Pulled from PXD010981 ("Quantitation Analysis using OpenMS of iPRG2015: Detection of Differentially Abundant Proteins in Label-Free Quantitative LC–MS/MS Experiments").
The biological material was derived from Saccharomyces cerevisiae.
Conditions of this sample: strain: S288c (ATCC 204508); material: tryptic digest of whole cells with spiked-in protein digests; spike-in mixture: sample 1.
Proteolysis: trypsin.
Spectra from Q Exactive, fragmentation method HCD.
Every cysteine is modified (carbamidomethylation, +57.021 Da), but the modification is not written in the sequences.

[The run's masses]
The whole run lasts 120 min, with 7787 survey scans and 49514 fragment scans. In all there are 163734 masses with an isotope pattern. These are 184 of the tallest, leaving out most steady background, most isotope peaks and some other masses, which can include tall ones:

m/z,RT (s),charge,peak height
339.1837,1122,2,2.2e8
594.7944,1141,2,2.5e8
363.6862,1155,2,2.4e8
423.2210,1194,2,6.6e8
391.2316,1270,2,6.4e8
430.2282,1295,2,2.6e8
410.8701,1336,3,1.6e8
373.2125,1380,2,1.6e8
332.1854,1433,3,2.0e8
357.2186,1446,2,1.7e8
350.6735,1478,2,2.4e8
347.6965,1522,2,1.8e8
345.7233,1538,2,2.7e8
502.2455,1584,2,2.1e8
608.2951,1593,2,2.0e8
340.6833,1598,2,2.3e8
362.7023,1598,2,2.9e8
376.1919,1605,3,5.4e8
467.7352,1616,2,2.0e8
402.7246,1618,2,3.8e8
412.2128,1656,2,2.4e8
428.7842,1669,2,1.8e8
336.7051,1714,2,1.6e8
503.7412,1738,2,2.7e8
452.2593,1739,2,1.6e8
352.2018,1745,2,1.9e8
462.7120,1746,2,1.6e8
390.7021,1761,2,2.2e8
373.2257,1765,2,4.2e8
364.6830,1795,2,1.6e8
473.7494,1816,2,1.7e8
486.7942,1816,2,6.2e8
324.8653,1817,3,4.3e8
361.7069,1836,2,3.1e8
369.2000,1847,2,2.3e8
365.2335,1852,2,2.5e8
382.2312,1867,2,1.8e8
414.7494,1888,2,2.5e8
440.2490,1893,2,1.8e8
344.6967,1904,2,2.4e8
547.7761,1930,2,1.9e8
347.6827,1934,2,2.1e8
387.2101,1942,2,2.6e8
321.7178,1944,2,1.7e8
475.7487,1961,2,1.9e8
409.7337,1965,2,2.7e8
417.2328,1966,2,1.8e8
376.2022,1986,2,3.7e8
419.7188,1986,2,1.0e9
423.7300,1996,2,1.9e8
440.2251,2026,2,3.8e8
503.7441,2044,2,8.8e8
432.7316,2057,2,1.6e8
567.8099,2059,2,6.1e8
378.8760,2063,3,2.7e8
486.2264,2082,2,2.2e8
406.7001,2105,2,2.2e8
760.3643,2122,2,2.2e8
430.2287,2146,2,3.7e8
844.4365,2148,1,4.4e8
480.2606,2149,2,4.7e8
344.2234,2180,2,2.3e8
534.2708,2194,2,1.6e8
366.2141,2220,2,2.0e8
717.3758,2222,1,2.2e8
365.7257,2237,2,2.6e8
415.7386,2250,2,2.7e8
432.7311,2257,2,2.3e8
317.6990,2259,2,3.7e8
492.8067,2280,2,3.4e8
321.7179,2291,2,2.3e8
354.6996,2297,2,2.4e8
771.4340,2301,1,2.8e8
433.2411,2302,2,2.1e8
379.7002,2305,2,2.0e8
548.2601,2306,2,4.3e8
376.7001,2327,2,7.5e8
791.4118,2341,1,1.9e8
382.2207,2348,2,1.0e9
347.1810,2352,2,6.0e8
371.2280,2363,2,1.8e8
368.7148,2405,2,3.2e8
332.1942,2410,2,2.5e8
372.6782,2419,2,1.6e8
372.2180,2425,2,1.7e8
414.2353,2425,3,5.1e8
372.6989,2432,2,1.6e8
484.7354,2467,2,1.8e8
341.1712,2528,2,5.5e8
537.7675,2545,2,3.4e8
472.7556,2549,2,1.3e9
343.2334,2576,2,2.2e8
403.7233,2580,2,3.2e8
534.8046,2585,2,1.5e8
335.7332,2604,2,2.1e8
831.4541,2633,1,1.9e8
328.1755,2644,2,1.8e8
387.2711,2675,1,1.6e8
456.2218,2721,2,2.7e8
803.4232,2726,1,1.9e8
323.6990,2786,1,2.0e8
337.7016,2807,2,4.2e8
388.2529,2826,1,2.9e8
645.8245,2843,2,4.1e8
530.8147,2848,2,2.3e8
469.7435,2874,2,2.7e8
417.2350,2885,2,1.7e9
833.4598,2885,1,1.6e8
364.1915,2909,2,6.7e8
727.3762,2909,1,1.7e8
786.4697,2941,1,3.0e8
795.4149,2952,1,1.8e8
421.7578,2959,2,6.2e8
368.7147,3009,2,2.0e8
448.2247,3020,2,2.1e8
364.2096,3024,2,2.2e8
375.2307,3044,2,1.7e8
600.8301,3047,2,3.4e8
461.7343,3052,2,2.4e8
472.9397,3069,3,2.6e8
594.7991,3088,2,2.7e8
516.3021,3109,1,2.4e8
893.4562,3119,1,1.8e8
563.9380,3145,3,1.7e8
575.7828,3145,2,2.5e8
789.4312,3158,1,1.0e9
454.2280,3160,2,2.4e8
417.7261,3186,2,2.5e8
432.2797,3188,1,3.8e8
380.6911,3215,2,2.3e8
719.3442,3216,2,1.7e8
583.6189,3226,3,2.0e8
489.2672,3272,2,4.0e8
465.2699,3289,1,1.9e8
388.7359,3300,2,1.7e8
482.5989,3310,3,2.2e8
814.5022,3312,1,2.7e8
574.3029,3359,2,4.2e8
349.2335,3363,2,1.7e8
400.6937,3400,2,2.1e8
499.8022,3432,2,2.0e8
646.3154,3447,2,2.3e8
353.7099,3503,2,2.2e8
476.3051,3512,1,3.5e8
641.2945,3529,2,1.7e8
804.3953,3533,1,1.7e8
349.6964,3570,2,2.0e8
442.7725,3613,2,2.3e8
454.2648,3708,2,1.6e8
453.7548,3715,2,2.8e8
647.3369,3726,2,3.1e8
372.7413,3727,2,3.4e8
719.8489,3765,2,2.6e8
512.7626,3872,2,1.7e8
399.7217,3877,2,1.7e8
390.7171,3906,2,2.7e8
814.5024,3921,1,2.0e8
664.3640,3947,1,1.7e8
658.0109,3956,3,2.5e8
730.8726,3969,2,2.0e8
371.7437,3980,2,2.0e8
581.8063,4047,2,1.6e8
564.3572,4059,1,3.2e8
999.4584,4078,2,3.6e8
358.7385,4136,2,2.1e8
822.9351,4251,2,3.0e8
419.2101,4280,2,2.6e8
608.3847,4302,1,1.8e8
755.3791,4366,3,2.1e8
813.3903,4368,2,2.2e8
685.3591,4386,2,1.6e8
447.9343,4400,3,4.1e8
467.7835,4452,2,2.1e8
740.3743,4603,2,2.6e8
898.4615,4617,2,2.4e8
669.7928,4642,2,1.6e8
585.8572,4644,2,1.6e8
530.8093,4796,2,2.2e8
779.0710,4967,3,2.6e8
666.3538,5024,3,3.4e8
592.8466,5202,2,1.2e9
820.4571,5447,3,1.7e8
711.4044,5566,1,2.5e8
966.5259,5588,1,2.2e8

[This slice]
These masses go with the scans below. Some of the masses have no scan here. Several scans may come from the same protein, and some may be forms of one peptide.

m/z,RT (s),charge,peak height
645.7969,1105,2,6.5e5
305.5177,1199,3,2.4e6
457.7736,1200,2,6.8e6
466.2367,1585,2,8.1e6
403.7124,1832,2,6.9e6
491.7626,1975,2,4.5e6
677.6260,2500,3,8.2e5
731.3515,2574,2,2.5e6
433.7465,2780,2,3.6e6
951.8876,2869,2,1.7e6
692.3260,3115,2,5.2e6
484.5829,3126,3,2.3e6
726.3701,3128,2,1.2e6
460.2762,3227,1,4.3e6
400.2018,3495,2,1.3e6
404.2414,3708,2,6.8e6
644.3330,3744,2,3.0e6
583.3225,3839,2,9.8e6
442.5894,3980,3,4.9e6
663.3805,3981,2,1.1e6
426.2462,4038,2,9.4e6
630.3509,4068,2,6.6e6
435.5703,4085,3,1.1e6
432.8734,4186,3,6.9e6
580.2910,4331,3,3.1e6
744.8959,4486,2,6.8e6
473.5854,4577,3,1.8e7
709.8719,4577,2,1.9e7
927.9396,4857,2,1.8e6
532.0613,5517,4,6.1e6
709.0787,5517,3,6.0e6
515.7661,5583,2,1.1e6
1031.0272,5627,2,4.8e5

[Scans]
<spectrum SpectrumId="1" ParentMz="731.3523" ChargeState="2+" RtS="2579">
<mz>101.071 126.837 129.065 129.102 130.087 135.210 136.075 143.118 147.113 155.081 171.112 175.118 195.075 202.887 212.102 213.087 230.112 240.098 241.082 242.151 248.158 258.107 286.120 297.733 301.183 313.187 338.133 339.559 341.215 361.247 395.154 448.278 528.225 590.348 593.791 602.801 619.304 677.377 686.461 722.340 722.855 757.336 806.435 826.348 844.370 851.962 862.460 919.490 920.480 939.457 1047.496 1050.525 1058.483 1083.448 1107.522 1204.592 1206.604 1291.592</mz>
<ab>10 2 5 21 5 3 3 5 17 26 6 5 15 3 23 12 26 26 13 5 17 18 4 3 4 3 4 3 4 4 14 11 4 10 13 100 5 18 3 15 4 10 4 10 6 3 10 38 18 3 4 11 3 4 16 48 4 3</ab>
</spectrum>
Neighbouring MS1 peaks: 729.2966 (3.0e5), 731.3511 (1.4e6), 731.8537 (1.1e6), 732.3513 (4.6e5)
Possible sequences: {"QEPGMGGQSAASLTK": "99%"}
Interpreted peaks:
y13^2+ 602.80
y13 1204.59
y10 919.49
a2 230.11
internal PG 155.08
b2-H2O 240.10
y1-H2O 129.10
b2 258.11
y7 677.38
y1 147.11
y2 248.16
precursor-H2O^2+ 722.34
b4-NH3 395.15
y13-H2O^2+ 593.79
b2-NH3 241.08
y4 448.28
y11 1050.53
a1 101.07
y9 862.46
y6 590.35
y1-NH3 130.09
y3 361.25
internal PGM 286.12
b12-H2O 1083.45
internal PGMGGQ 528.23
b3-NH3 338.13

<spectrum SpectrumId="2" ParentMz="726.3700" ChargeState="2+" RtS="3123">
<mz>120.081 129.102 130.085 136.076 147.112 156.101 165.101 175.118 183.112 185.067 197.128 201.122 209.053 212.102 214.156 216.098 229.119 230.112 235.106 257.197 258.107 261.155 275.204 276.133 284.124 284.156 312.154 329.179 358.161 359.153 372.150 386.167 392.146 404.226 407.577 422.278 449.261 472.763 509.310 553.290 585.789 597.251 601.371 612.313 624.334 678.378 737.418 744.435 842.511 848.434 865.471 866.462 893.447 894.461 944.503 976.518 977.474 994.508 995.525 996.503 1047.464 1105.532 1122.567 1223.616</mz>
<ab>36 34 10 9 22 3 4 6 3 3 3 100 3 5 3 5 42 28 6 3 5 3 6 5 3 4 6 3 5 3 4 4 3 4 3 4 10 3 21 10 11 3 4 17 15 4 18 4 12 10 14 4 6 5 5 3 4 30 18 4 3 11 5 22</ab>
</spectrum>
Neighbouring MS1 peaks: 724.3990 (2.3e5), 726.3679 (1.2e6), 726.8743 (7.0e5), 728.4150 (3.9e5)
Possible sequences: {"DITQEQIDSFKK": "99%"}
Interpreted peaks:
a2 201.12
b2 229.12
immonium F 120.08
y1-H2O 129.10
y8 994.51
internal TQ 230.11
y1 147.11
y10 1223.62
y4 509.31
y6 737.42
y10^2+ 612.31
y5 624.33
y7 865.47
y9-NH3 1105.53
y9-NH3^2+ 553.29
y7-NH3 848.43
y1-NH3 130.09
b3-H2O 312.15
y2 275.20
internal SF 235.11
y9 1122.57
internal TQ-H2O 212.10
internal QE 258.11
y8-NH3 977.47
y3 422.28
internal QEQ 386.17
y2-H2O 257.20
y8-H2O 976.52
internal TQE 359.15

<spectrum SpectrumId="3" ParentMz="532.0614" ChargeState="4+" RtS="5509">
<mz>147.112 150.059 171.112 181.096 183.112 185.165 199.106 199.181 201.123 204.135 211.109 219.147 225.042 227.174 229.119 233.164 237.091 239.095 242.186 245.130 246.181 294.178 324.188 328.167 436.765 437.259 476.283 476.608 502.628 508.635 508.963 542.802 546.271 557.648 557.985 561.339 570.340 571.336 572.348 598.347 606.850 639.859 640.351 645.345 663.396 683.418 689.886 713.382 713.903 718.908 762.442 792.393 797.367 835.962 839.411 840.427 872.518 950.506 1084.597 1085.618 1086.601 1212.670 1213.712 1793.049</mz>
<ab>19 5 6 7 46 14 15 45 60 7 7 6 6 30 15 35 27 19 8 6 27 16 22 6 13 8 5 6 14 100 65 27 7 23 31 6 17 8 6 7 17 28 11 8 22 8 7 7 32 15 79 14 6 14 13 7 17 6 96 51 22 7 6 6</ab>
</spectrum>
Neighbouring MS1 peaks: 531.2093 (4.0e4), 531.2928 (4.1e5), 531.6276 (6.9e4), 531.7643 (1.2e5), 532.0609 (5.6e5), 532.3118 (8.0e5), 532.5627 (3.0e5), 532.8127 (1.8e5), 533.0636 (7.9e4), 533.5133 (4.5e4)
Possible sequences: {"EVLLFPTLKPDVLREEVK": "99%"}
Interpreted peaks:
y13^3+ 508.64
y9 1084.60
y13^2+ 762.44
a2 201.12
internal LL-CO 199.18
y12^2+ 713.90
y14^3+ iso1 557.99
internal LL 227.17
y2 246.18
y9^2+ 542.80
y14^3+ 557.65
b3-H2O 324.19
y11^2+ 663.40
y1 147.11
y10^2+ 606.85
y7 872.52
internal PT 199.11
b2 229.12
y14^2+ 835.96
y7^2+ 436.77
internal LK 242.19
b2-H2O 211.11
internal PT-H2O 181.10
y10-NH3^2+ 598.35
b10-NH3^2+ 561.34
internal PT-CO 171.11
internal FP 245.13
y12^3+ 476.28

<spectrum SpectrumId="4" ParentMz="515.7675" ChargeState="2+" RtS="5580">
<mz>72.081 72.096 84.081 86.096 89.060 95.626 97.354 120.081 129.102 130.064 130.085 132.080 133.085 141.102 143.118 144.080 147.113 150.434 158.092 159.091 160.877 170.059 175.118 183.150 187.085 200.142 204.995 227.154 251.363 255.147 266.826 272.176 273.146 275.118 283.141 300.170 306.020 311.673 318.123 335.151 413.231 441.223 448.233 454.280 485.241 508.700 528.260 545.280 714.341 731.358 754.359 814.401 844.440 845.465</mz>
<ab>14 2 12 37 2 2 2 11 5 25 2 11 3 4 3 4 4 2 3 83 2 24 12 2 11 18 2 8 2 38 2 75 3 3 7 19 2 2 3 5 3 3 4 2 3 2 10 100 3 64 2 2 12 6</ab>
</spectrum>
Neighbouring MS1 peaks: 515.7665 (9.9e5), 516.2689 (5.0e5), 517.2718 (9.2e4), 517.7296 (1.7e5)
Possible sequences: {"WLWPLCR": "99%"}
Interpreted peaks:
y4 545.28
immonium W 159.09
a2 272.18
y5 731.36
immonium L/I 86.10
b2 300.17
y1 175.12
y6 844.44
y4-NH3 528.26
y2 335.15
y3 448.23
y4^2+ 273.15
y5-NH3 714.34
y1-NH3 158.09
y2-NH3 318.12

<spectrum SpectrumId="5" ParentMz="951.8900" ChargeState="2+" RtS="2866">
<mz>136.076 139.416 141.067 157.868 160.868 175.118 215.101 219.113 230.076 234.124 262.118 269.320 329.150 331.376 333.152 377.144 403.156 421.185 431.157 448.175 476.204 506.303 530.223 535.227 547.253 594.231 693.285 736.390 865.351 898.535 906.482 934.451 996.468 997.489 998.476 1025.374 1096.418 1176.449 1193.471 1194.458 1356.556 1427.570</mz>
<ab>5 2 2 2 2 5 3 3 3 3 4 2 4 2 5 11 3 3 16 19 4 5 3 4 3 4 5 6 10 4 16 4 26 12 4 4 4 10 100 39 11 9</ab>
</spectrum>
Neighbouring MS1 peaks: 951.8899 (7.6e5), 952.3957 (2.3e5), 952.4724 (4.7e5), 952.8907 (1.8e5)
Possible sequences: {"VDNFAYPACSNENCNK": "99%"}
Interpreted peaks:
y10 1193.47
y11 1356.56
internal DNF 377.14
y10-NH3 1176.45
y7 865.35
y12 1427.57
immonium Y 136.08
b6-NH3 693.29
internal NF 262.12
y4 535.23
y8 1025.37
y9 1096.42
b3 329.15
y3 421.19
b5 547.25
b5-NH3 530.22
internal NF-CO 234.12
internal FA 219.11
b2 215.10
internal DN 230.08

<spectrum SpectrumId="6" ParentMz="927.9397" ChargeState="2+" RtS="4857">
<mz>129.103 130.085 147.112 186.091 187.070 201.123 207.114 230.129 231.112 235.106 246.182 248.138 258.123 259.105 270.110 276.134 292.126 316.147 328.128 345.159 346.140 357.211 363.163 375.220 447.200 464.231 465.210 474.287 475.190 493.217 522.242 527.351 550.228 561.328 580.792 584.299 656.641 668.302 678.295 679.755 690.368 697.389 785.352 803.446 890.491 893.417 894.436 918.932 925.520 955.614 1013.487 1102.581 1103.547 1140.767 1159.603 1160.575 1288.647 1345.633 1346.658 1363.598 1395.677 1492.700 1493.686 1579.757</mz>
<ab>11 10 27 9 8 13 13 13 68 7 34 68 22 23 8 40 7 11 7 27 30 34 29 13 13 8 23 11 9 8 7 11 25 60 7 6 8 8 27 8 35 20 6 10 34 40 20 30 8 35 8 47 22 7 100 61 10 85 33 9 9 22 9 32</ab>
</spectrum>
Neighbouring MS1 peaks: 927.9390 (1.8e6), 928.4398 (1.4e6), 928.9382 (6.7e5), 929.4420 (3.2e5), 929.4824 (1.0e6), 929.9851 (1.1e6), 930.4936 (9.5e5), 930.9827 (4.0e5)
Possible sequences: {"QFSFGEGPDSIESVEVK": "99%"}
Interpreted peaks:
y11 1159.60
y13 1345.63
a2 248.14
y5 561.33
y10 1102.58
b2 276.13
y6 690.37
y2 246.18
y3-H2O 357.21
y8 890.49
y15 1579.76
b3-NH3 346.14
precursor-H2O^2+ 918.93
b3 363.16
b3-H2O 345.16
y1 147.11
b6-H2O 678.30
b5-NH3 550.23
b2-NH3 259.11
y14 1492.70
b2-H2O 258.12
y3 375.22
internal SI 201.12
internal FS-CO 207.11
y1-H2O 129.10
y4 474.29
y7 803.45
y1-NH3 130.09
y12 1288.65
b13-H2O 1363.60
internal GPD 270.11
b4-NH3 493.22
internal GE 187.07
internal FS 235.11

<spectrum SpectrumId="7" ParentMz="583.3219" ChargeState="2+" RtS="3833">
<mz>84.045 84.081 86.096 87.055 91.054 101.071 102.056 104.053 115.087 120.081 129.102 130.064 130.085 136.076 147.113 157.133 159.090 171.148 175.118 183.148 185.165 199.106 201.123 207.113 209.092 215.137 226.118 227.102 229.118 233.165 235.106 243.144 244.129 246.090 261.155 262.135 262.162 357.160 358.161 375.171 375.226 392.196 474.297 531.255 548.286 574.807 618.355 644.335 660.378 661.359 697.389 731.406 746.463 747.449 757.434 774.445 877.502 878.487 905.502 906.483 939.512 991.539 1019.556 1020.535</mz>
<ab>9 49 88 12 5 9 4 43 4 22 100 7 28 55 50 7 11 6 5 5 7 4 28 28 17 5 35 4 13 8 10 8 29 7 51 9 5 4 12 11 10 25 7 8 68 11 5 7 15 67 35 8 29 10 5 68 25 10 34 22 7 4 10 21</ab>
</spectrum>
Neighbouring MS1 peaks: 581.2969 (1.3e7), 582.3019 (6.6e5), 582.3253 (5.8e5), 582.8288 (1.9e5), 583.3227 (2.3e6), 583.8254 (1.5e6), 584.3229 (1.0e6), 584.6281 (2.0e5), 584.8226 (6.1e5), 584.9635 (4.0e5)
Possible sequences: {"RYLDLIMNK": "99%"}
Interpreted peaks:
y1-H2O 129.10
immonium L/I 86.10
b6 774.45
b4 548.29
b5 661.36
immonium Y 136.08
y2 261.16
y1 147.11
immonium K-NH3 84.08
immonium M 104.05
b7 905.50
y2-NH3 244.13
y1-NH3 130.09
internal LD-CO 201.12
y3 392.20
internal LD 229.12
immonium N 87.06
precursor-NH3^2+ 574.81
y3-NH3 375.17
b4-NH3 531.26
y2-H2O 243.14
b5-NH3 644.34
internal MN 246.09
y5 618.36
b6-NH3 757.43
y8-H2O 991.54

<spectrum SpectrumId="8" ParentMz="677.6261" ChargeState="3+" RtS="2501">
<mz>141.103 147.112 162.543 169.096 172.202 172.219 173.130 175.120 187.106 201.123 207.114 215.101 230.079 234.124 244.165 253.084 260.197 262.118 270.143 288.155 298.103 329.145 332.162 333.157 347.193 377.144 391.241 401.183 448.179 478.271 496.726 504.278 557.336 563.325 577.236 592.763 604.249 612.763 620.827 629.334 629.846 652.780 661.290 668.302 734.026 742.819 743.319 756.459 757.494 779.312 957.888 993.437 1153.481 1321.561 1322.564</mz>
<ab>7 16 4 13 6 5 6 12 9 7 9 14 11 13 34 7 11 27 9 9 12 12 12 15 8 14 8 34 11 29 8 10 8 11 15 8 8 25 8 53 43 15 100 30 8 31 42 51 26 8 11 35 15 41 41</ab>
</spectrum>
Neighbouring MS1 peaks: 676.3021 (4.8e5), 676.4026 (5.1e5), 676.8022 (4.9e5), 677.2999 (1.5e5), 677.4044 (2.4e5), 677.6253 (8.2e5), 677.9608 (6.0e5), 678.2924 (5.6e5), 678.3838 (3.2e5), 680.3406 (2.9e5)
Compared with scan 5, the neutral mass is about 128.09 Da heavier. Recurring here: that scan's b2 and b3. Moved by the same mass: scan 5's y7 to 993.44 (y8 here), y8 to 1153.48 (y9 here), y10 to 1321.56 (y11 here).
Possible sequences: {"VDNFAYPACSNENCNKK": "99%"}
Interpreted peaks:
y11^2+ 661.29
y12^2+ iso1 743.32
y11 iso1 1322.56
y11 1321.56
y8 993.44
y12^2+ 742.82
y10^2+ 612.76
y1 147.11
internal NFA 333.16
y9 1153.48
y9^2+ 577.24
y11-NH3^2+ 652.78
internal DNF 377.14
b2 215.10
b3 329.15
y5^2+ 332.16
internal DNFA 448.18
y16-NH3^2+ 957.89
a2 187.11
y10-NH3^2+ 604.25

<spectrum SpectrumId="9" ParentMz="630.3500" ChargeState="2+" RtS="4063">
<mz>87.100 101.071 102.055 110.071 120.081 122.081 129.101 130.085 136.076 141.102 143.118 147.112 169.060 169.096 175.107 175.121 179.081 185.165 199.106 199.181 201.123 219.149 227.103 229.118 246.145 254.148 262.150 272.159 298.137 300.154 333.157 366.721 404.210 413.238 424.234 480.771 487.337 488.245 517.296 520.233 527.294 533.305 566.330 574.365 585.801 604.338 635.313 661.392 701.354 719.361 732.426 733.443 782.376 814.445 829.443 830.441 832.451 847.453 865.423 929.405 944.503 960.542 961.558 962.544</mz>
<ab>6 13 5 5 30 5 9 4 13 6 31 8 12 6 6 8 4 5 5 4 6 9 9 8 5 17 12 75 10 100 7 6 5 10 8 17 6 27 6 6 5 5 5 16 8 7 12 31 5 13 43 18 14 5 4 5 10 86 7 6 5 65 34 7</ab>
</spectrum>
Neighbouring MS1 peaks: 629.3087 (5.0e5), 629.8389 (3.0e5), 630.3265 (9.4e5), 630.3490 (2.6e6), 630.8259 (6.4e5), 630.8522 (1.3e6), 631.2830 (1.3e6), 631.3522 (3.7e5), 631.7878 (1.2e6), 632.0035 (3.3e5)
Possible sequences: {"[Acetyl]-SGIIDASSALRK": "99%"}
Interpreted peaks:
b3 300.15
y8 847.45
a3 272.16
y9 960.54
y7 732.43
y6 661.39
y9^2+ 480.77
y5 574.37
b2-H2O 169.06
b4 413.24
y1-H2O 129.10
y8^2+ 424.23
internal ID 229.12
y1 147.11
y7^2+ 366.72
internal ID-CO 201.12
y4 487.34
y8-NH3 830.44
a1 102.06
y1-NH3 130.09
y8-H2O 829.44

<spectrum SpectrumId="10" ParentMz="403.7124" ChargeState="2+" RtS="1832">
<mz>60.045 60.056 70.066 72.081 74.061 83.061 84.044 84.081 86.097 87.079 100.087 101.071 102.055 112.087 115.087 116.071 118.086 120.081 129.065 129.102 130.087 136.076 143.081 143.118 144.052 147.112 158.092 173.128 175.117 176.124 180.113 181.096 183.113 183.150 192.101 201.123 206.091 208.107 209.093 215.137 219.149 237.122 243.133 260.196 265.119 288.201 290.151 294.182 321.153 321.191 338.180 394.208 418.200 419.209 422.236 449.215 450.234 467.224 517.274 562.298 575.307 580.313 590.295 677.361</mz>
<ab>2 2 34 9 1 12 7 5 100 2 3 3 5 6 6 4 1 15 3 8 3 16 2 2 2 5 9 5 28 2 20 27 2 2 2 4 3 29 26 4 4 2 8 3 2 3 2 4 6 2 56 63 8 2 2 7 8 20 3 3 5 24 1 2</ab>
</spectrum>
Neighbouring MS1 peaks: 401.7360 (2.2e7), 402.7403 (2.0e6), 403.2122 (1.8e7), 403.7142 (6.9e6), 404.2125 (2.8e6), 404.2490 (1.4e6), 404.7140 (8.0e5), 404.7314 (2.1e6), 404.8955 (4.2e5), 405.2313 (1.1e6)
Possible sequences: {"AAFVGADR": "90%"}
Interpreted peaks:
y1 175.12
immonium F 120.08
immonium V 72.08
y1-NH3 158.09
y4 418.20
immonium R-NH3 112.09
a2 115.09
b6 517.27
b2 143.08
b3 290.15

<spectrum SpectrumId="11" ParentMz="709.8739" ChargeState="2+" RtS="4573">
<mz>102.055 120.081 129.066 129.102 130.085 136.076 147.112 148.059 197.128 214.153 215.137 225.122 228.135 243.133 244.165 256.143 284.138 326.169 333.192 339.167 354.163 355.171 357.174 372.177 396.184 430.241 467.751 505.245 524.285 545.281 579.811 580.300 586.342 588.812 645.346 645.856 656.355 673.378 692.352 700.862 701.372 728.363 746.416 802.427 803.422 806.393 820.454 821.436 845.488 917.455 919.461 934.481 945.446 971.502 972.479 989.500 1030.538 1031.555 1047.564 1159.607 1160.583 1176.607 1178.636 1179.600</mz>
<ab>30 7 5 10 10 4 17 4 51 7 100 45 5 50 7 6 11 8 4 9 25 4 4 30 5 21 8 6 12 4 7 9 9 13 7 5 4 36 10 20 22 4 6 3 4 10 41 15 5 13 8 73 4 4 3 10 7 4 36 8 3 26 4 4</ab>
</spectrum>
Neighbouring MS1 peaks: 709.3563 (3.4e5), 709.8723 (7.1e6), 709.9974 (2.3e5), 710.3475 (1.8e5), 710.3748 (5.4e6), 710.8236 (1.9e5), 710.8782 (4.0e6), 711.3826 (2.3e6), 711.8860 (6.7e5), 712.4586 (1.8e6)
Possible sequences: {"ELELNFSRPWK": "99%"}
Interpreted peaks:
a2 215.14
y7 934.48
b2 243.13
b2-H2O 225.12
y6 820.45
y8 1047.56
y5 673.38
b3 372.18
a1 102.06
y9 1176.61
b3-H2O 354.16
precursor-NH3^2+ 701.37
y3 430.24
precursor-H2O^2+ 700.86
y1 147.11
y9^2+ 588.81
y7-NH3 917.46
y8^2+ 524.29
internal PW 284.14
b8 989.50
y1-H2O 129.10
y1-NH3 130.09
y4 586.34
internal ELN-H2O 339.17
y9-NH3^2+ 580.30
y7^2+ 467.75
y9-NH3 1159.61
y9-H2O^2+ 579.81
y8-NH3 1030.54
y10^2+ 645.35
immonium F 120.08
internal PW-CO 256.14
internal LN 228.14
y2 333.19
b8-H2O 971.50
y5-NH3 656.36
internal ELN 357.17
y6-NH3 803.42
b6-H2O 728.36
y6-H2O 802.43
b8-NH3 972.48

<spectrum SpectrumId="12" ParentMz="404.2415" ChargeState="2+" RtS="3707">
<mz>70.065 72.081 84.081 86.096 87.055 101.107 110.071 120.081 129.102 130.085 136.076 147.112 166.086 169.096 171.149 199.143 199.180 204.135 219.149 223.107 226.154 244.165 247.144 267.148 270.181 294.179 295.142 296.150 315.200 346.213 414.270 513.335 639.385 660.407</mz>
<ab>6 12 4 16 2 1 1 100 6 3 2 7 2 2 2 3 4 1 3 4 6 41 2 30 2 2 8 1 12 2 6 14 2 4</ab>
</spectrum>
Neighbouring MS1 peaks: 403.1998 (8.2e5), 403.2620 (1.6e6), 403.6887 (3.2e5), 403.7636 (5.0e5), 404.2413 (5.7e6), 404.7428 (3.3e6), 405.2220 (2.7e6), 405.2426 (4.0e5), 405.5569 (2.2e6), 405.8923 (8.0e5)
Possible sequences: {"FFVVAPK": "99%"}
Interpreted peaks:
immonium F 120.08
y2 244.17
a2 267.15
y5 513.34
y3 315.20
immonium V 72.08
b2 295.14
y1 147.11
y1-H2O 129.10
y2-H2O 226.15
y4 414.27
immonium P 70.07
y6 660.41
immonium K-NH3 84.08
internal VV 199.14
internal FV-CO 219.15
y1-NH3 130.09
internal FV 247.14
internal FVV 346.21
internal AP 169.10
internal VV-CO 171.15
internal VVA 270.18
immonium K 101.11

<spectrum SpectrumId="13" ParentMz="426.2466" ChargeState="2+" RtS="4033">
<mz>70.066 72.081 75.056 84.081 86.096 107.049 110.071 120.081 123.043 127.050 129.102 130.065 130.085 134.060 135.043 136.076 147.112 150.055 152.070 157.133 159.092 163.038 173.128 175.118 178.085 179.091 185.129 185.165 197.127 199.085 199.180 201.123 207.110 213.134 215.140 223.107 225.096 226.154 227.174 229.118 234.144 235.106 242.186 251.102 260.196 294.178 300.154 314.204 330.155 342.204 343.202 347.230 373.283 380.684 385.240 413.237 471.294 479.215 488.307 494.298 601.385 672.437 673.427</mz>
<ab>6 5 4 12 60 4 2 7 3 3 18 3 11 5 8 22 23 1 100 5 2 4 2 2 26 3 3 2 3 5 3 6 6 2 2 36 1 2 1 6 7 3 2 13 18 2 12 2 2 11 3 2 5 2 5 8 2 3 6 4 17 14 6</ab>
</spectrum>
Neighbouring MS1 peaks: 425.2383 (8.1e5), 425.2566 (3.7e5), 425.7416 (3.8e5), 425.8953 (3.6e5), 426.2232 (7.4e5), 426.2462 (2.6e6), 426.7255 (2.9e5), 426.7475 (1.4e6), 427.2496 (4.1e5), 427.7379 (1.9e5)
Possible sequences: none found

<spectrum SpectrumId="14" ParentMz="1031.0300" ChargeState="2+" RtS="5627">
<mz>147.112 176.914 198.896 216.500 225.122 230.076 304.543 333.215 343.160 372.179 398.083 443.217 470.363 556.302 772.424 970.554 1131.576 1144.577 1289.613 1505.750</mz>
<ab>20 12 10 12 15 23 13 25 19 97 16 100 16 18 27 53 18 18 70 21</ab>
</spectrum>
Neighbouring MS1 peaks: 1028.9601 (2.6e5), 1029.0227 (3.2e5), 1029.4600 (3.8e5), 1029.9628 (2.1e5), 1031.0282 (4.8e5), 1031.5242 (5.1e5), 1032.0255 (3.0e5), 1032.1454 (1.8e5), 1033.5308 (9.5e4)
Possible sequences: {"[Acetyl]-SLEAIVFDRSEPENVSVK": "90%"}
Interpreted peaks:
b4 443.22
b3 372.18
y7 772.42
y3 333.22
y1 147.11
internal ENV 343.16
b5 556.30
b2-H2O 225.12

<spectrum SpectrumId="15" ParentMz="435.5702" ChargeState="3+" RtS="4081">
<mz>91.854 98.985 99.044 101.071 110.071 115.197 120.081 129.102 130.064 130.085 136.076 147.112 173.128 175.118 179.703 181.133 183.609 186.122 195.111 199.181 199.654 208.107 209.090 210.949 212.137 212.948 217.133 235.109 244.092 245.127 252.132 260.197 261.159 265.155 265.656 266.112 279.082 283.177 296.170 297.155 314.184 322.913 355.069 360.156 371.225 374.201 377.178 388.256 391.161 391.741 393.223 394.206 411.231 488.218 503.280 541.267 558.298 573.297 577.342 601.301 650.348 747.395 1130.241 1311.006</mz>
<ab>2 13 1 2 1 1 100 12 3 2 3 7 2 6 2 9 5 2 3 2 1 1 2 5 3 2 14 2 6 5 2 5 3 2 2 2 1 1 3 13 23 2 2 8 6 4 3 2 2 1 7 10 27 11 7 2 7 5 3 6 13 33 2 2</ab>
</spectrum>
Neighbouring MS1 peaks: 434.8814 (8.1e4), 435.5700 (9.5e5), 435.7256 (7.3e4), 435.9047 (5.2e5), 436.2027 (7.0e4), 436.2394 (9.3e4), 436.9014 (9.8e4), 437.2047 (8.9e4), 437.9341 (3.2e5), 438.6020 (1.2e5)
Possible sequences: {"KGQPFPFDQLK": "99%"}
Interpreted peaks:
immonium F 120.08
y6 747.40
b4 411.23
b3 314.18
internal PF-CO 217.13
y5 650.35
b3-NH3 297.16
y1-H2O 129.10
b4-NH3 394.21
internal PFD 360.16
y1 147.11
y4 503.28
b4-H2O 393.22
b5 558.30
y3-NH3 371.23
internal DQ 244.09
y2 260.20
internal PF 245.13
y6^2+ 374.20
b3-H2O 296.17
y1-NH3 130.09
b2 186.12
internal FDQ 391.16
immonium Q 101.07
y3 388.26
b5-NH3 541.27

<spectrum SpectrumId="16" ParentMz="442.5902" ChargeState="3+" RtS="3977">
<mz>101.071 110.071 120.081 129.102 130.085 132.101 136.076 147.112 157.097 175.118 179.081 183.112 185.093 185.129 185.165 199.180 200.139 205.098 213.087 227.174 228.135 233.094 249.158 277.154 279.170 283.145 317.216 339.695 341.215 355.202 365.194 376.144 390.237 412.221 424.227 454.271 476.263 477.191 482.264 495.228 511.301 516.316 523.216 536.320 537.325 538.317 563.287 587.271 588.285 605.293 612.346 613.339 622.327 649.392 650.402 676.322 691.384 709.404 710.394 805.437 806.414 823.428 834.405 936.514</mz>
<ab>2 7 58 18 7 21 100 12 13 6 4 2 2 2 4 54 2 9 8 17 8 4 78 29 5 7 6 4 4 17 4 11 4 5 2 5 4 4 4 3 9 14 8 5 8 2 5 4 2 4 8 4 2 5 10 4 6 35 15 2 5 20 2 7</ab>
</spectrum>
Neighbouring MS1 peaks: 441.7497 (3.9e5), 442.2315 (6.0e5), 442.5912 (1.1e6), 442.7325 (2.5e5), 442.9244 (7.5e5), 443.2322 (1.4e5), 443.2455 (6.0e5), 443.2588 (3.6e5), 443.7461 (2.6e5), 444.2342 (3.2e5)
Possible sequences: {"LYLINPTGHGLK": "99%"}
Interpreted peaks:
immonium Y 136.08
a2 249.16
internal LI-CO 199.18
y7 709.40
b2 277.15
y8 823.43
y1-H2O 129.10
y7^2+ 355.20
internal LI 227.17
y1 147.11
y5 511.30
y6 612.35
internal IN 228.14
immonium H 110.07
y1-NH3 130.09
y9 936.51
y3 317.22
y7-H2O 691.38
y8^2+ 412.22
y8-NH3 806.41
y4 454.27
b3 390.24
internal LIN 341.22
internal GHGL 365.19
internal IN-CO 200.14
y8-H2O 805.44

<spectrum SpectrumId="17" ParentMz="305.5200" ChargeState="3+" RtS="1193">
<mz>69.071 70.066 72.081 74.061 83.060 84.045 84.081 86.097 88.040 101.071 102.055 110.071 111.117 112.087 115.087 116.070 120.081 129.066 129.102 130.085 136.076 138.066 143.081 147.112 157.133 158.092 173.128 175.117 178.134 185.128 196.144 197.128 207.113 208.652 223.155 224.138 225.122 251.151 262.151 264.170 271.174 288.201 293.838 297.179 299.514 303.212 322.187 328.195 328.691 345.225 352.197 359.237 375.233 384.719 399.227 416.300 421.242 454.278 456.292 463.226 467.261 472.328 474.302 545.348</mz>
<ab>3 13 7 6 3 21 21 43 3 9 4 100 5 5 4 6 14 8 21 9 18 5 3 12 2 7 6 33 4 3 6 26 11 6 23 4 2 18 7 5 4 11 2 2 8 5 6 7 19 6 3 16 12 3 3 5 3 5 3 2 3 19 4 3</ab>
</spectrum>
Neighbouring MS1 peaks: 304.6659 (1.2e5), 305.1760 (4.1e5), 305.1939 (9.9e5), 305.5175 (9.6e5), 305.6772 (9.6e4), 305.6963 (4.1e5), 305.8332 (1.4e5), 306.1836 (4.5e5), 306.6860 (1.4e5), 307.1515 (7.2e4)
Possible sequences: {"QIQELRK": "90%"}
Interpreted peaks:
immonium L/I 86.10
y1-H2O 129.10
immonium K-NH3 84.08
immonium E-H2O 84.05
y5-NH3^2+ 328.69
y1 147.11
a1 101.07
y1-NH3 130.09
precursor-H2O^3+ 299.51
y5-H2O^2+ 328.20
y1^2+ 74.06
y3^2+ 208.65
y4-H2O^2+ 264.17
y3 416.30
y2 303.21
immonium R-NH3 112.09
immonium E 102.06
b2-H2O 224.14
y4 545.35
b3-H2O 352.20
b6^2+ 384.72
b2-NH3 225.12

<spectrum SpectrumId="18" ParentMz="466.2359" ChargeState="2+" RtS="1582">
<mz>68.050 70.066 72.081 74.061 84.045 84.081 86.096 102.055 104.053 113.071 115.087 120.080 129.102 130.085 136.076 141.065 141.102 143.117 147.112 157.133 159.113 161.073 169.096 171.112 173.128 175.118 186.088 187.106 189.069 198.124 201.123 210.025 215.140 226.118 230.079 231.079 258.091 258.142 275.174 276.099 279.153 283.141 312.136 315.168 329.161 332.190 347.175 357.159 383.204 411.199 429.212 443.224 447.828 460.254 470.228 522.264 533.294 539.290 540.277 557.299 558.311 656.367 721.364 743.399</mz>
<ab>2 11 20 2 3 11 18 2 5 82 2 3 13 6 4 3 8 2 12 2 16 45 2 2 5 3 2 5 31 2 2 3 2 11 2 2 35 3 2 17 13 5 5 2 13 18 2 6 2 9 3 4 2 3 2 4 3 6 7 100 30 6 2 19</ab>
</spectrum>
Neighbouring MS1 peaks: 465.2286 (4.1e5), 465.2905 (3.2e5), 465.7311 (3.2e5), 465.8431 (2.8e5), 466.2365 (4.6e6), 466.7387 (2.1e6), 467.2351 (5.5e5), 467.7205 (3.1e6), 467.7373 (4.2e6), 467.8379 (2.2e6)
Possible sequences: {"GMSVPQGQK": "99%"}
Interpreted peaks:
y5 557.30
a2 161.07
b3-H2O 258.09
b2 189.07
immonium V 72.08
y7 743.40
y3 332.19
b3 276.10
internal SV-CO 159.11
y5^2+ 279.15
y1-H2O 129.10
y1 147.11
internal PQ 226.12
immonium P 70.07
immonium K-NH3 84.08
internal PQGQ 411.20
y5-NH3 540.28
y6 656.37
b4-H2O 357.16
y1-NH3 130.09
immonium M 104.05
internal PQG 283.14
internal SV 187.11
y4-NH3 443.22
y8-NH3^2+ 429.21
y4 460.25
immonium Q-NH3 84.05
y2-NH3 258.14
internal SV-H2O 169.10
y3-NH3 315.17
internal PQ-CO 198.12
y2 275.17

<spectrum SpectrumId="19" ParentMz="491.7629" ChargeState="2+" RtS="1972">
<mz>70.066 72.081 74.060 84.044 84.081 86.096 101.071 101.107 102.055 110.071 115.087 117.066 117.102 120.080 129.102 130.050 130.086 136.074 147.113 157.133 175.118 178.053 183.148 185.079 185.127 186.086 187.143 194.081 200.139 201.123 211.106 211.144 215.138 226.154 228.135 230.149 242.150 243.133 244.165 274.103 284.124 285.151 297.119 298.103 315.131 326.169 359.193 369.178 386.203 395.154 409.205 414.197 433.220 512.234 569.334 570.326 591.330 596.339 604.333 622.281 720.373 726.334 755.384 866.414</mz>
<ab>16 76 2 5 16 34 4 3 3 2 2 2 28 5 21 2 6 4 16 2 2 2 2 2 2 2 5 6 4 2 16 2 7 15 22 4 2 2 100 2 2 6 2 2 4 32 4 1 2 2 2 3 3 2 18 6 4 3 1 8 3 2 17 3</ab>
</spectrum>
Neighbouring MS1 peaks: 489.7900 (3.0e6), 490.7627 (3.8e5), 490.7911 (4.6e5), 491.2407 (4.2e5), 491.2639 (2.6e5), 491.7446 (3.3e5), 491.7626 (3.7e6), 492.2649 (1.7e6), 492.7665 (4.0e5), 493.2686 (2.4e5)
Possible sequences: {"VQGEPLDPK": "99%"}
Interpreted peaks:
y2 244.17
immonium V 72.08
immonium L/I 86.10
internal PLD 326.17
b2 228.14
y1-H2O 129.10
y5 569.33
y7 755.38
immonium K-NH3 84.08
b2-NH3 211.11
y1 147.11
immonium P 70.07
y2-H2O 226.15
b3 285.15
y1-NH3 130.09
immonium E-H2O 84.04
internal QGE 315.13
a2 200.14
y3 359.19
immonium Q 101.07
immonium E 102.06
y8-H2O^2+ 433.22
immonium K 101.11
b4 414.20
y8-NH3 866.41
internal PL-CO 183.15
internal QG 186.09
internal PL 211.14
a4 386.20
internal QGE-H2O 297.12
internal GEP 284.12

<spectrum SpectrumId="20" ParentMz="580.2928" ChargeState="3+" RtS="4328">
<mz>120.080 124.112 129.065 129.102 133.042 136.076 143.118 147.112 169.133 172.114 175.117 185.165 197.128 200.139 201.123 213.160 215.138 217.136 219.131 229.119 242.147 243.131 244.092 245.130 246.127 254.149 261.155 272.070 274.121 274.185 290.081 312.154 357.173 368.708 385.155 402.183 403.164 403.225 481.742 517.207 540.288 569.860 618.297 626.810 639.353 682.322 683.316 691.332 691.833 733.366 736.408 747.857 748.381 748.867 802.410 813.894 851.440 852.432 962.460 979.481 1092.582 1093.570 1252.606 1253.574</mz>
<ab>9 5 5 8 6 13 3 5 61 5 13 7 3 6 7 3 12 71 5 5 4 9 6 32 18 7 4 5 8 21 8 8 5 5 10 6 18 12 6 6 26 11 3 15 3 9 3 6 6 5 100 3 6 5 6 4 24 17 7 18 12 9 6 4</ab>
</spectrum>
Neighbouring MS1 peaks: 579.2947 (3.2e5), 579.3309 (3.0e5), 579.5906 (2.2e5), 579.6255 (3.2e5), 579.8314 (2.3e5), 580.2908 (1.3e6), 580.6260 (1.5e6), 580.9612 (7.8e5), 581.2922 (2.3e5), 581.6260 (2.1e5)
Possible sequences: {"IMLECLQDPVHEVR": "99%"}
Interpreted peaks:
y6 736.41
a2 217.14
internal PV-CO 169.13
b2 245.13
y4 540.29
y7 851.44
y2 274.19
internal LEC 403.16
internal CL-CO 246.13
y8 979.48
y10^2+ 626.81
y1 175.12
internal LE-CO 215.14
y9 1092.58
y3 403.23
internal LEC-H2O 385.16
y11-H2O^2+ 682.32
internal LE 243.13
internal DPV 312.15
internal EC 290.08
internal CL 274.12
internal EV-CO 201.12
y8-NH3 962.46
y8-NH3^2+ 481.74
y11^2+ iso1 691.83
internal CLQD 517.21
immonium C(cam) 133.04
y11^2+ 691.33
internal QD 244.09
y10 1252.61
internal EC-H2O 272.07
internal LQD 357.17
y6^2+ 368.71
internal EV 229.12
internal LQ 242.15
y10-NH3^2+ 618.30
y5 639.35
internal PV 197.13

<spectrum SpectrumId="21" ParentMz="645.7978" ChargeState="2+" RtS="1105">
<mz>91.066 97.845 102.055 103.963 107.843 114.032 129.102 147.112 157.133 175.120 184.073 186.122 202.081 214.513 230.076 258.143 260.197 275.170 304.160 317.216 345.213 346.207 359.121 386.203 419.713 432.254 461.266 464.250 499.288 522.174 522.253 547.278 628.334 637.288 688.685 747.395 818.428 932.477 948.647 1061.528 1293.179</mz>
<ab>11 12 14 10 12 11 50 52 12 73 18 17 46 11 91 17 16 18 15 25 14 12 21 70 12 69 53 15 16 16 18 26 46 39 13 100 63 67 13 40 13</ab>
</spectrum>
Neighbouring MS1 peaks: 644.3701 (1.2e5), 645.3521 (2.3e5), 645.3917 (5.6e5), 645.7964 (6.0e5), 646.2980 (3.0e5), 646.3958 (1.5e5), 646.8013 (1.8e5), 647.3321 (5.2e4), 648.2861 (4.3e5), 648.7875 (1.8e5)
Possible sequences: {"NDENASLDKER": "99%"}
Interpreted peaks:
y6 747.40
b2 230.08
y1 175.12
internal NASL 386.20
y3 432.25
y8 932.48
y7 818.43
a2 202.08
y9 1061.53
precursor-NH3^2+ 637.29
y4 547.28
b3 359.12
y9-H2O^2+ 522.25
internal KE 258.14
y2 304.16
immonium E 102.06

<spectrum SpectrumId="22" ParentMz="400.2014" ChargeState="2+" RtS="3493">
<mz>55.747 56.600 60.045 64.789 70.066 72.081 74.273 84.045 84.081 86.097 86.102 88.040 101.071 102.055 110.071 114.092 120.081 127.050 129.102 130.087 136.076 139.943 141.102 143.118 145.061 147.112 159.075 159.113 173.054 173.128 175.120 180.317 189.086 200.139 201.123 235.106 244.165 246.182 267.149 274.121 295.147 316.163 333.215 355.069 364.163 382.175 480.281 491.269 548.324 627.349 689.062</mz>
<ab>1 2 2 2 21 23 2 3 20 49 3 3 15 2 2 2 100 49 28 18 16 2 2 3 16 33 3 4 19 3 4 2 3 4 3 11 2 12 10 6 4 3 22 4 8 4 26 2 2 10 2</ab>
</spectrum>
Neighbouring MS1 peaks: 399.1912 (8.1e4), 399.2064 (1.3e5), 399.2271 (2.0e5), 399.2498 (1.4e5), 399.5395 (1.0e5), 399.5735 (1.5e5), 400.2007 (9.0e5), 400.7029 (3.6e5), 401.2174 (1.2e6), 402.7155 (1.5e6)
Possible sequences: {"GDFFSVK": "99%"}
Interpreted peaks:
immonium F 120.08
y1 147.11
y1-H2O 129.10
y4 480.28
immonium V 72.08
y3 333.22
immonium K-NH3 84.08
b2 173.05
y1-NH3 130.09
a2 145.06
y2 246.18
internal FS 235.11
y5 627.35
internal FFS-H2O 364.16
internal FFS 382.18
immonium D 88.04
immonium S 60.05

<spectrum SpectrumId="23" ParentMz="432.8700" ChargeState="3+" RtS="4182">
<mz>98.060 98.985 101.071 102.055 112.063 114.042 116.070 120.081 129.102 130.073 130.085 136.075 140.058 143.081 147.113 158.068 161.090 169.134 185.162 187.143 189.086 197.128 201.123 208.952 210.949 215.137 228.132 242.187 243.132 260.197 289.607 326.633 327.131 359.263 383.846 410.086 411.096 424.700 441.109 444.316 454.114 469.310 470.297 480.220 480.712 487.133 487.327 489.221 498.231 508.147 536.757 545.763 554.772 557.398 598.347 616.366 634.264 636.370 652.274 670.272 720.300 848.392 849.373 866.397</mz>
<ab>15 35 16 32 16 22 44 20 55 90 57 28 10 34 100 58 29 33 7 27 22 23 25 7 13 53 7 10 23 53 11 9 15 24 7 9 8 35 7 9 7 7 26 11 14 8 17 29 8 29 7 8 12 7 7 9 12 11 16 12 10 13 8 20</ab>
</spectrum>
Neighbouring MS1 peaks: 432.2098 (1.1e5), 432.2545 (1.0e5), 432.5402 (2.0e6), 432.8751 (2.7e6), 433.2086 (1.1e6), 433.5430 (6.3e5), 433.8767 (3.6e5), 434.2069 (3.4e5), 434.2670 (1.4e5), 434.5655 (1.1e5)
Possible sequences: no confident match

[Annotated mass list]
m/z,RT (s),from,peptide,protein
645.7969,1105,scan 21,NDENASLDKER,YLR287C
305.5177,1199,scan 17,QIQELRK,KRS1
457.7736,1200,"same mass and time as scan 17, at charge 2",QIQELRK,KRS1
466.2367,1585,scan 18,GMSVPQGQK,ARC15
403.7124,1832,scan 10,AAFVGADR,MRI1
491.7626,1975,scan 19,VQGEPLDPK,CWH41
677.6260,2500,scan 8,VDNFAYPACSNENCNKK,RFA1
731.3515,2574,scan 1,QEPGMGGQSAASLTK,RFA1
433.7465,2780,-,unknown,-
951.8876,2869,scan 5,VDNFAYPACSNENCNK,RFA1
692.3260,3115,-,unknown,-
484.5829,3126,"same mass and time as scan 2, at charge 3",DITQEQIDSFKK,ERG12
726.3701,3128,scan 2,DITQEQIDSFKK,ERG12
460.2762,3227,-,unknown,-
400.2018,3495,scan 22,GDFFSVK,RFA1
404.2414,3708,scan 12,FFVVAPK,MRI1
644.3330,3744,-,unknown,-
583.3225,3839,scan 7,RYLDLIMNK,KRS1
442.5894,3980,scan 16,LYLINPTGHGLK,CDC11
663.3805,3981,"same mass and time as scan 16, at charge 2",LYLINPTGHGLK,CDC11
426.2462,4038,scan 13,unknown,-
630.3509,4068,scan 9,[Acetyl]-SGIIDASSALRK,CDC11
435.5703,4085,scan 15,KGQPFPFDQLK,HYR1
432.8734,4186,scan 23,unknown,-
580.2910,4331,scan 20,IMLECLQDPVHEVR,KAP104
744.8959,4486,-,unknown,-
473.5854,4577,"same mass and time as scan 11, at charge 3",ELELNFSRPWK,KRS1
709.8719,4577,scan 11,ELELNFSRPWK,KRS1
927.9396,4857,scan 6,QFSFGEGPDSIESVEVK,CWH41
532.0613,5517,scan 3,EVLLFPTLKPDVLREEVK,KRS1
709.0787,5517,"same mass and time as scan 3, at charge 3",EVLLFPTLKPDVLREEVK,KRS1
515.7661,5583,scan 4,WLWPLCR,CDC53
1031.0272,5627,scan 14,[Acetyl]-SLEAIVFDRSEPENVSVK,MRI1

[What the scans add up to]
- Scans 1, 5, 8 and 22: 4 peptides of Replication factor A protein 1 (RFA1, P22336). These scans cover residues 428-442, 464-470 and 478-494 of its 621 residues.
- Scans 3, 7, 11 and 17: 4 peptides of Lysine--tRNA ligase, cytoplasmic (KRS1, P15180). These scans cover residues 80-86, 233-241, 386-396 and 569-586 of its 591 residues.
- Scans 6 and 19: 2 peptides of Mannosyl-oligosaccharide glucosidase (CWH41, P53008). These scans cover residues 140-148 and 341-357 of its 833 residues.
- Scans 9 and 16: 2 peptides of Cell division control protein 11 (CDC11, P32458). These scans cover residues 2-13 and 139-150 of its 415 residues.
- Scans 10, 12 and 14: 3 peptides of Methylthioribose-1-phosphate isomerase (MRI1, Q06489). These scans cover residues 2-19, 274-281 and 308-314 of its 411 residues.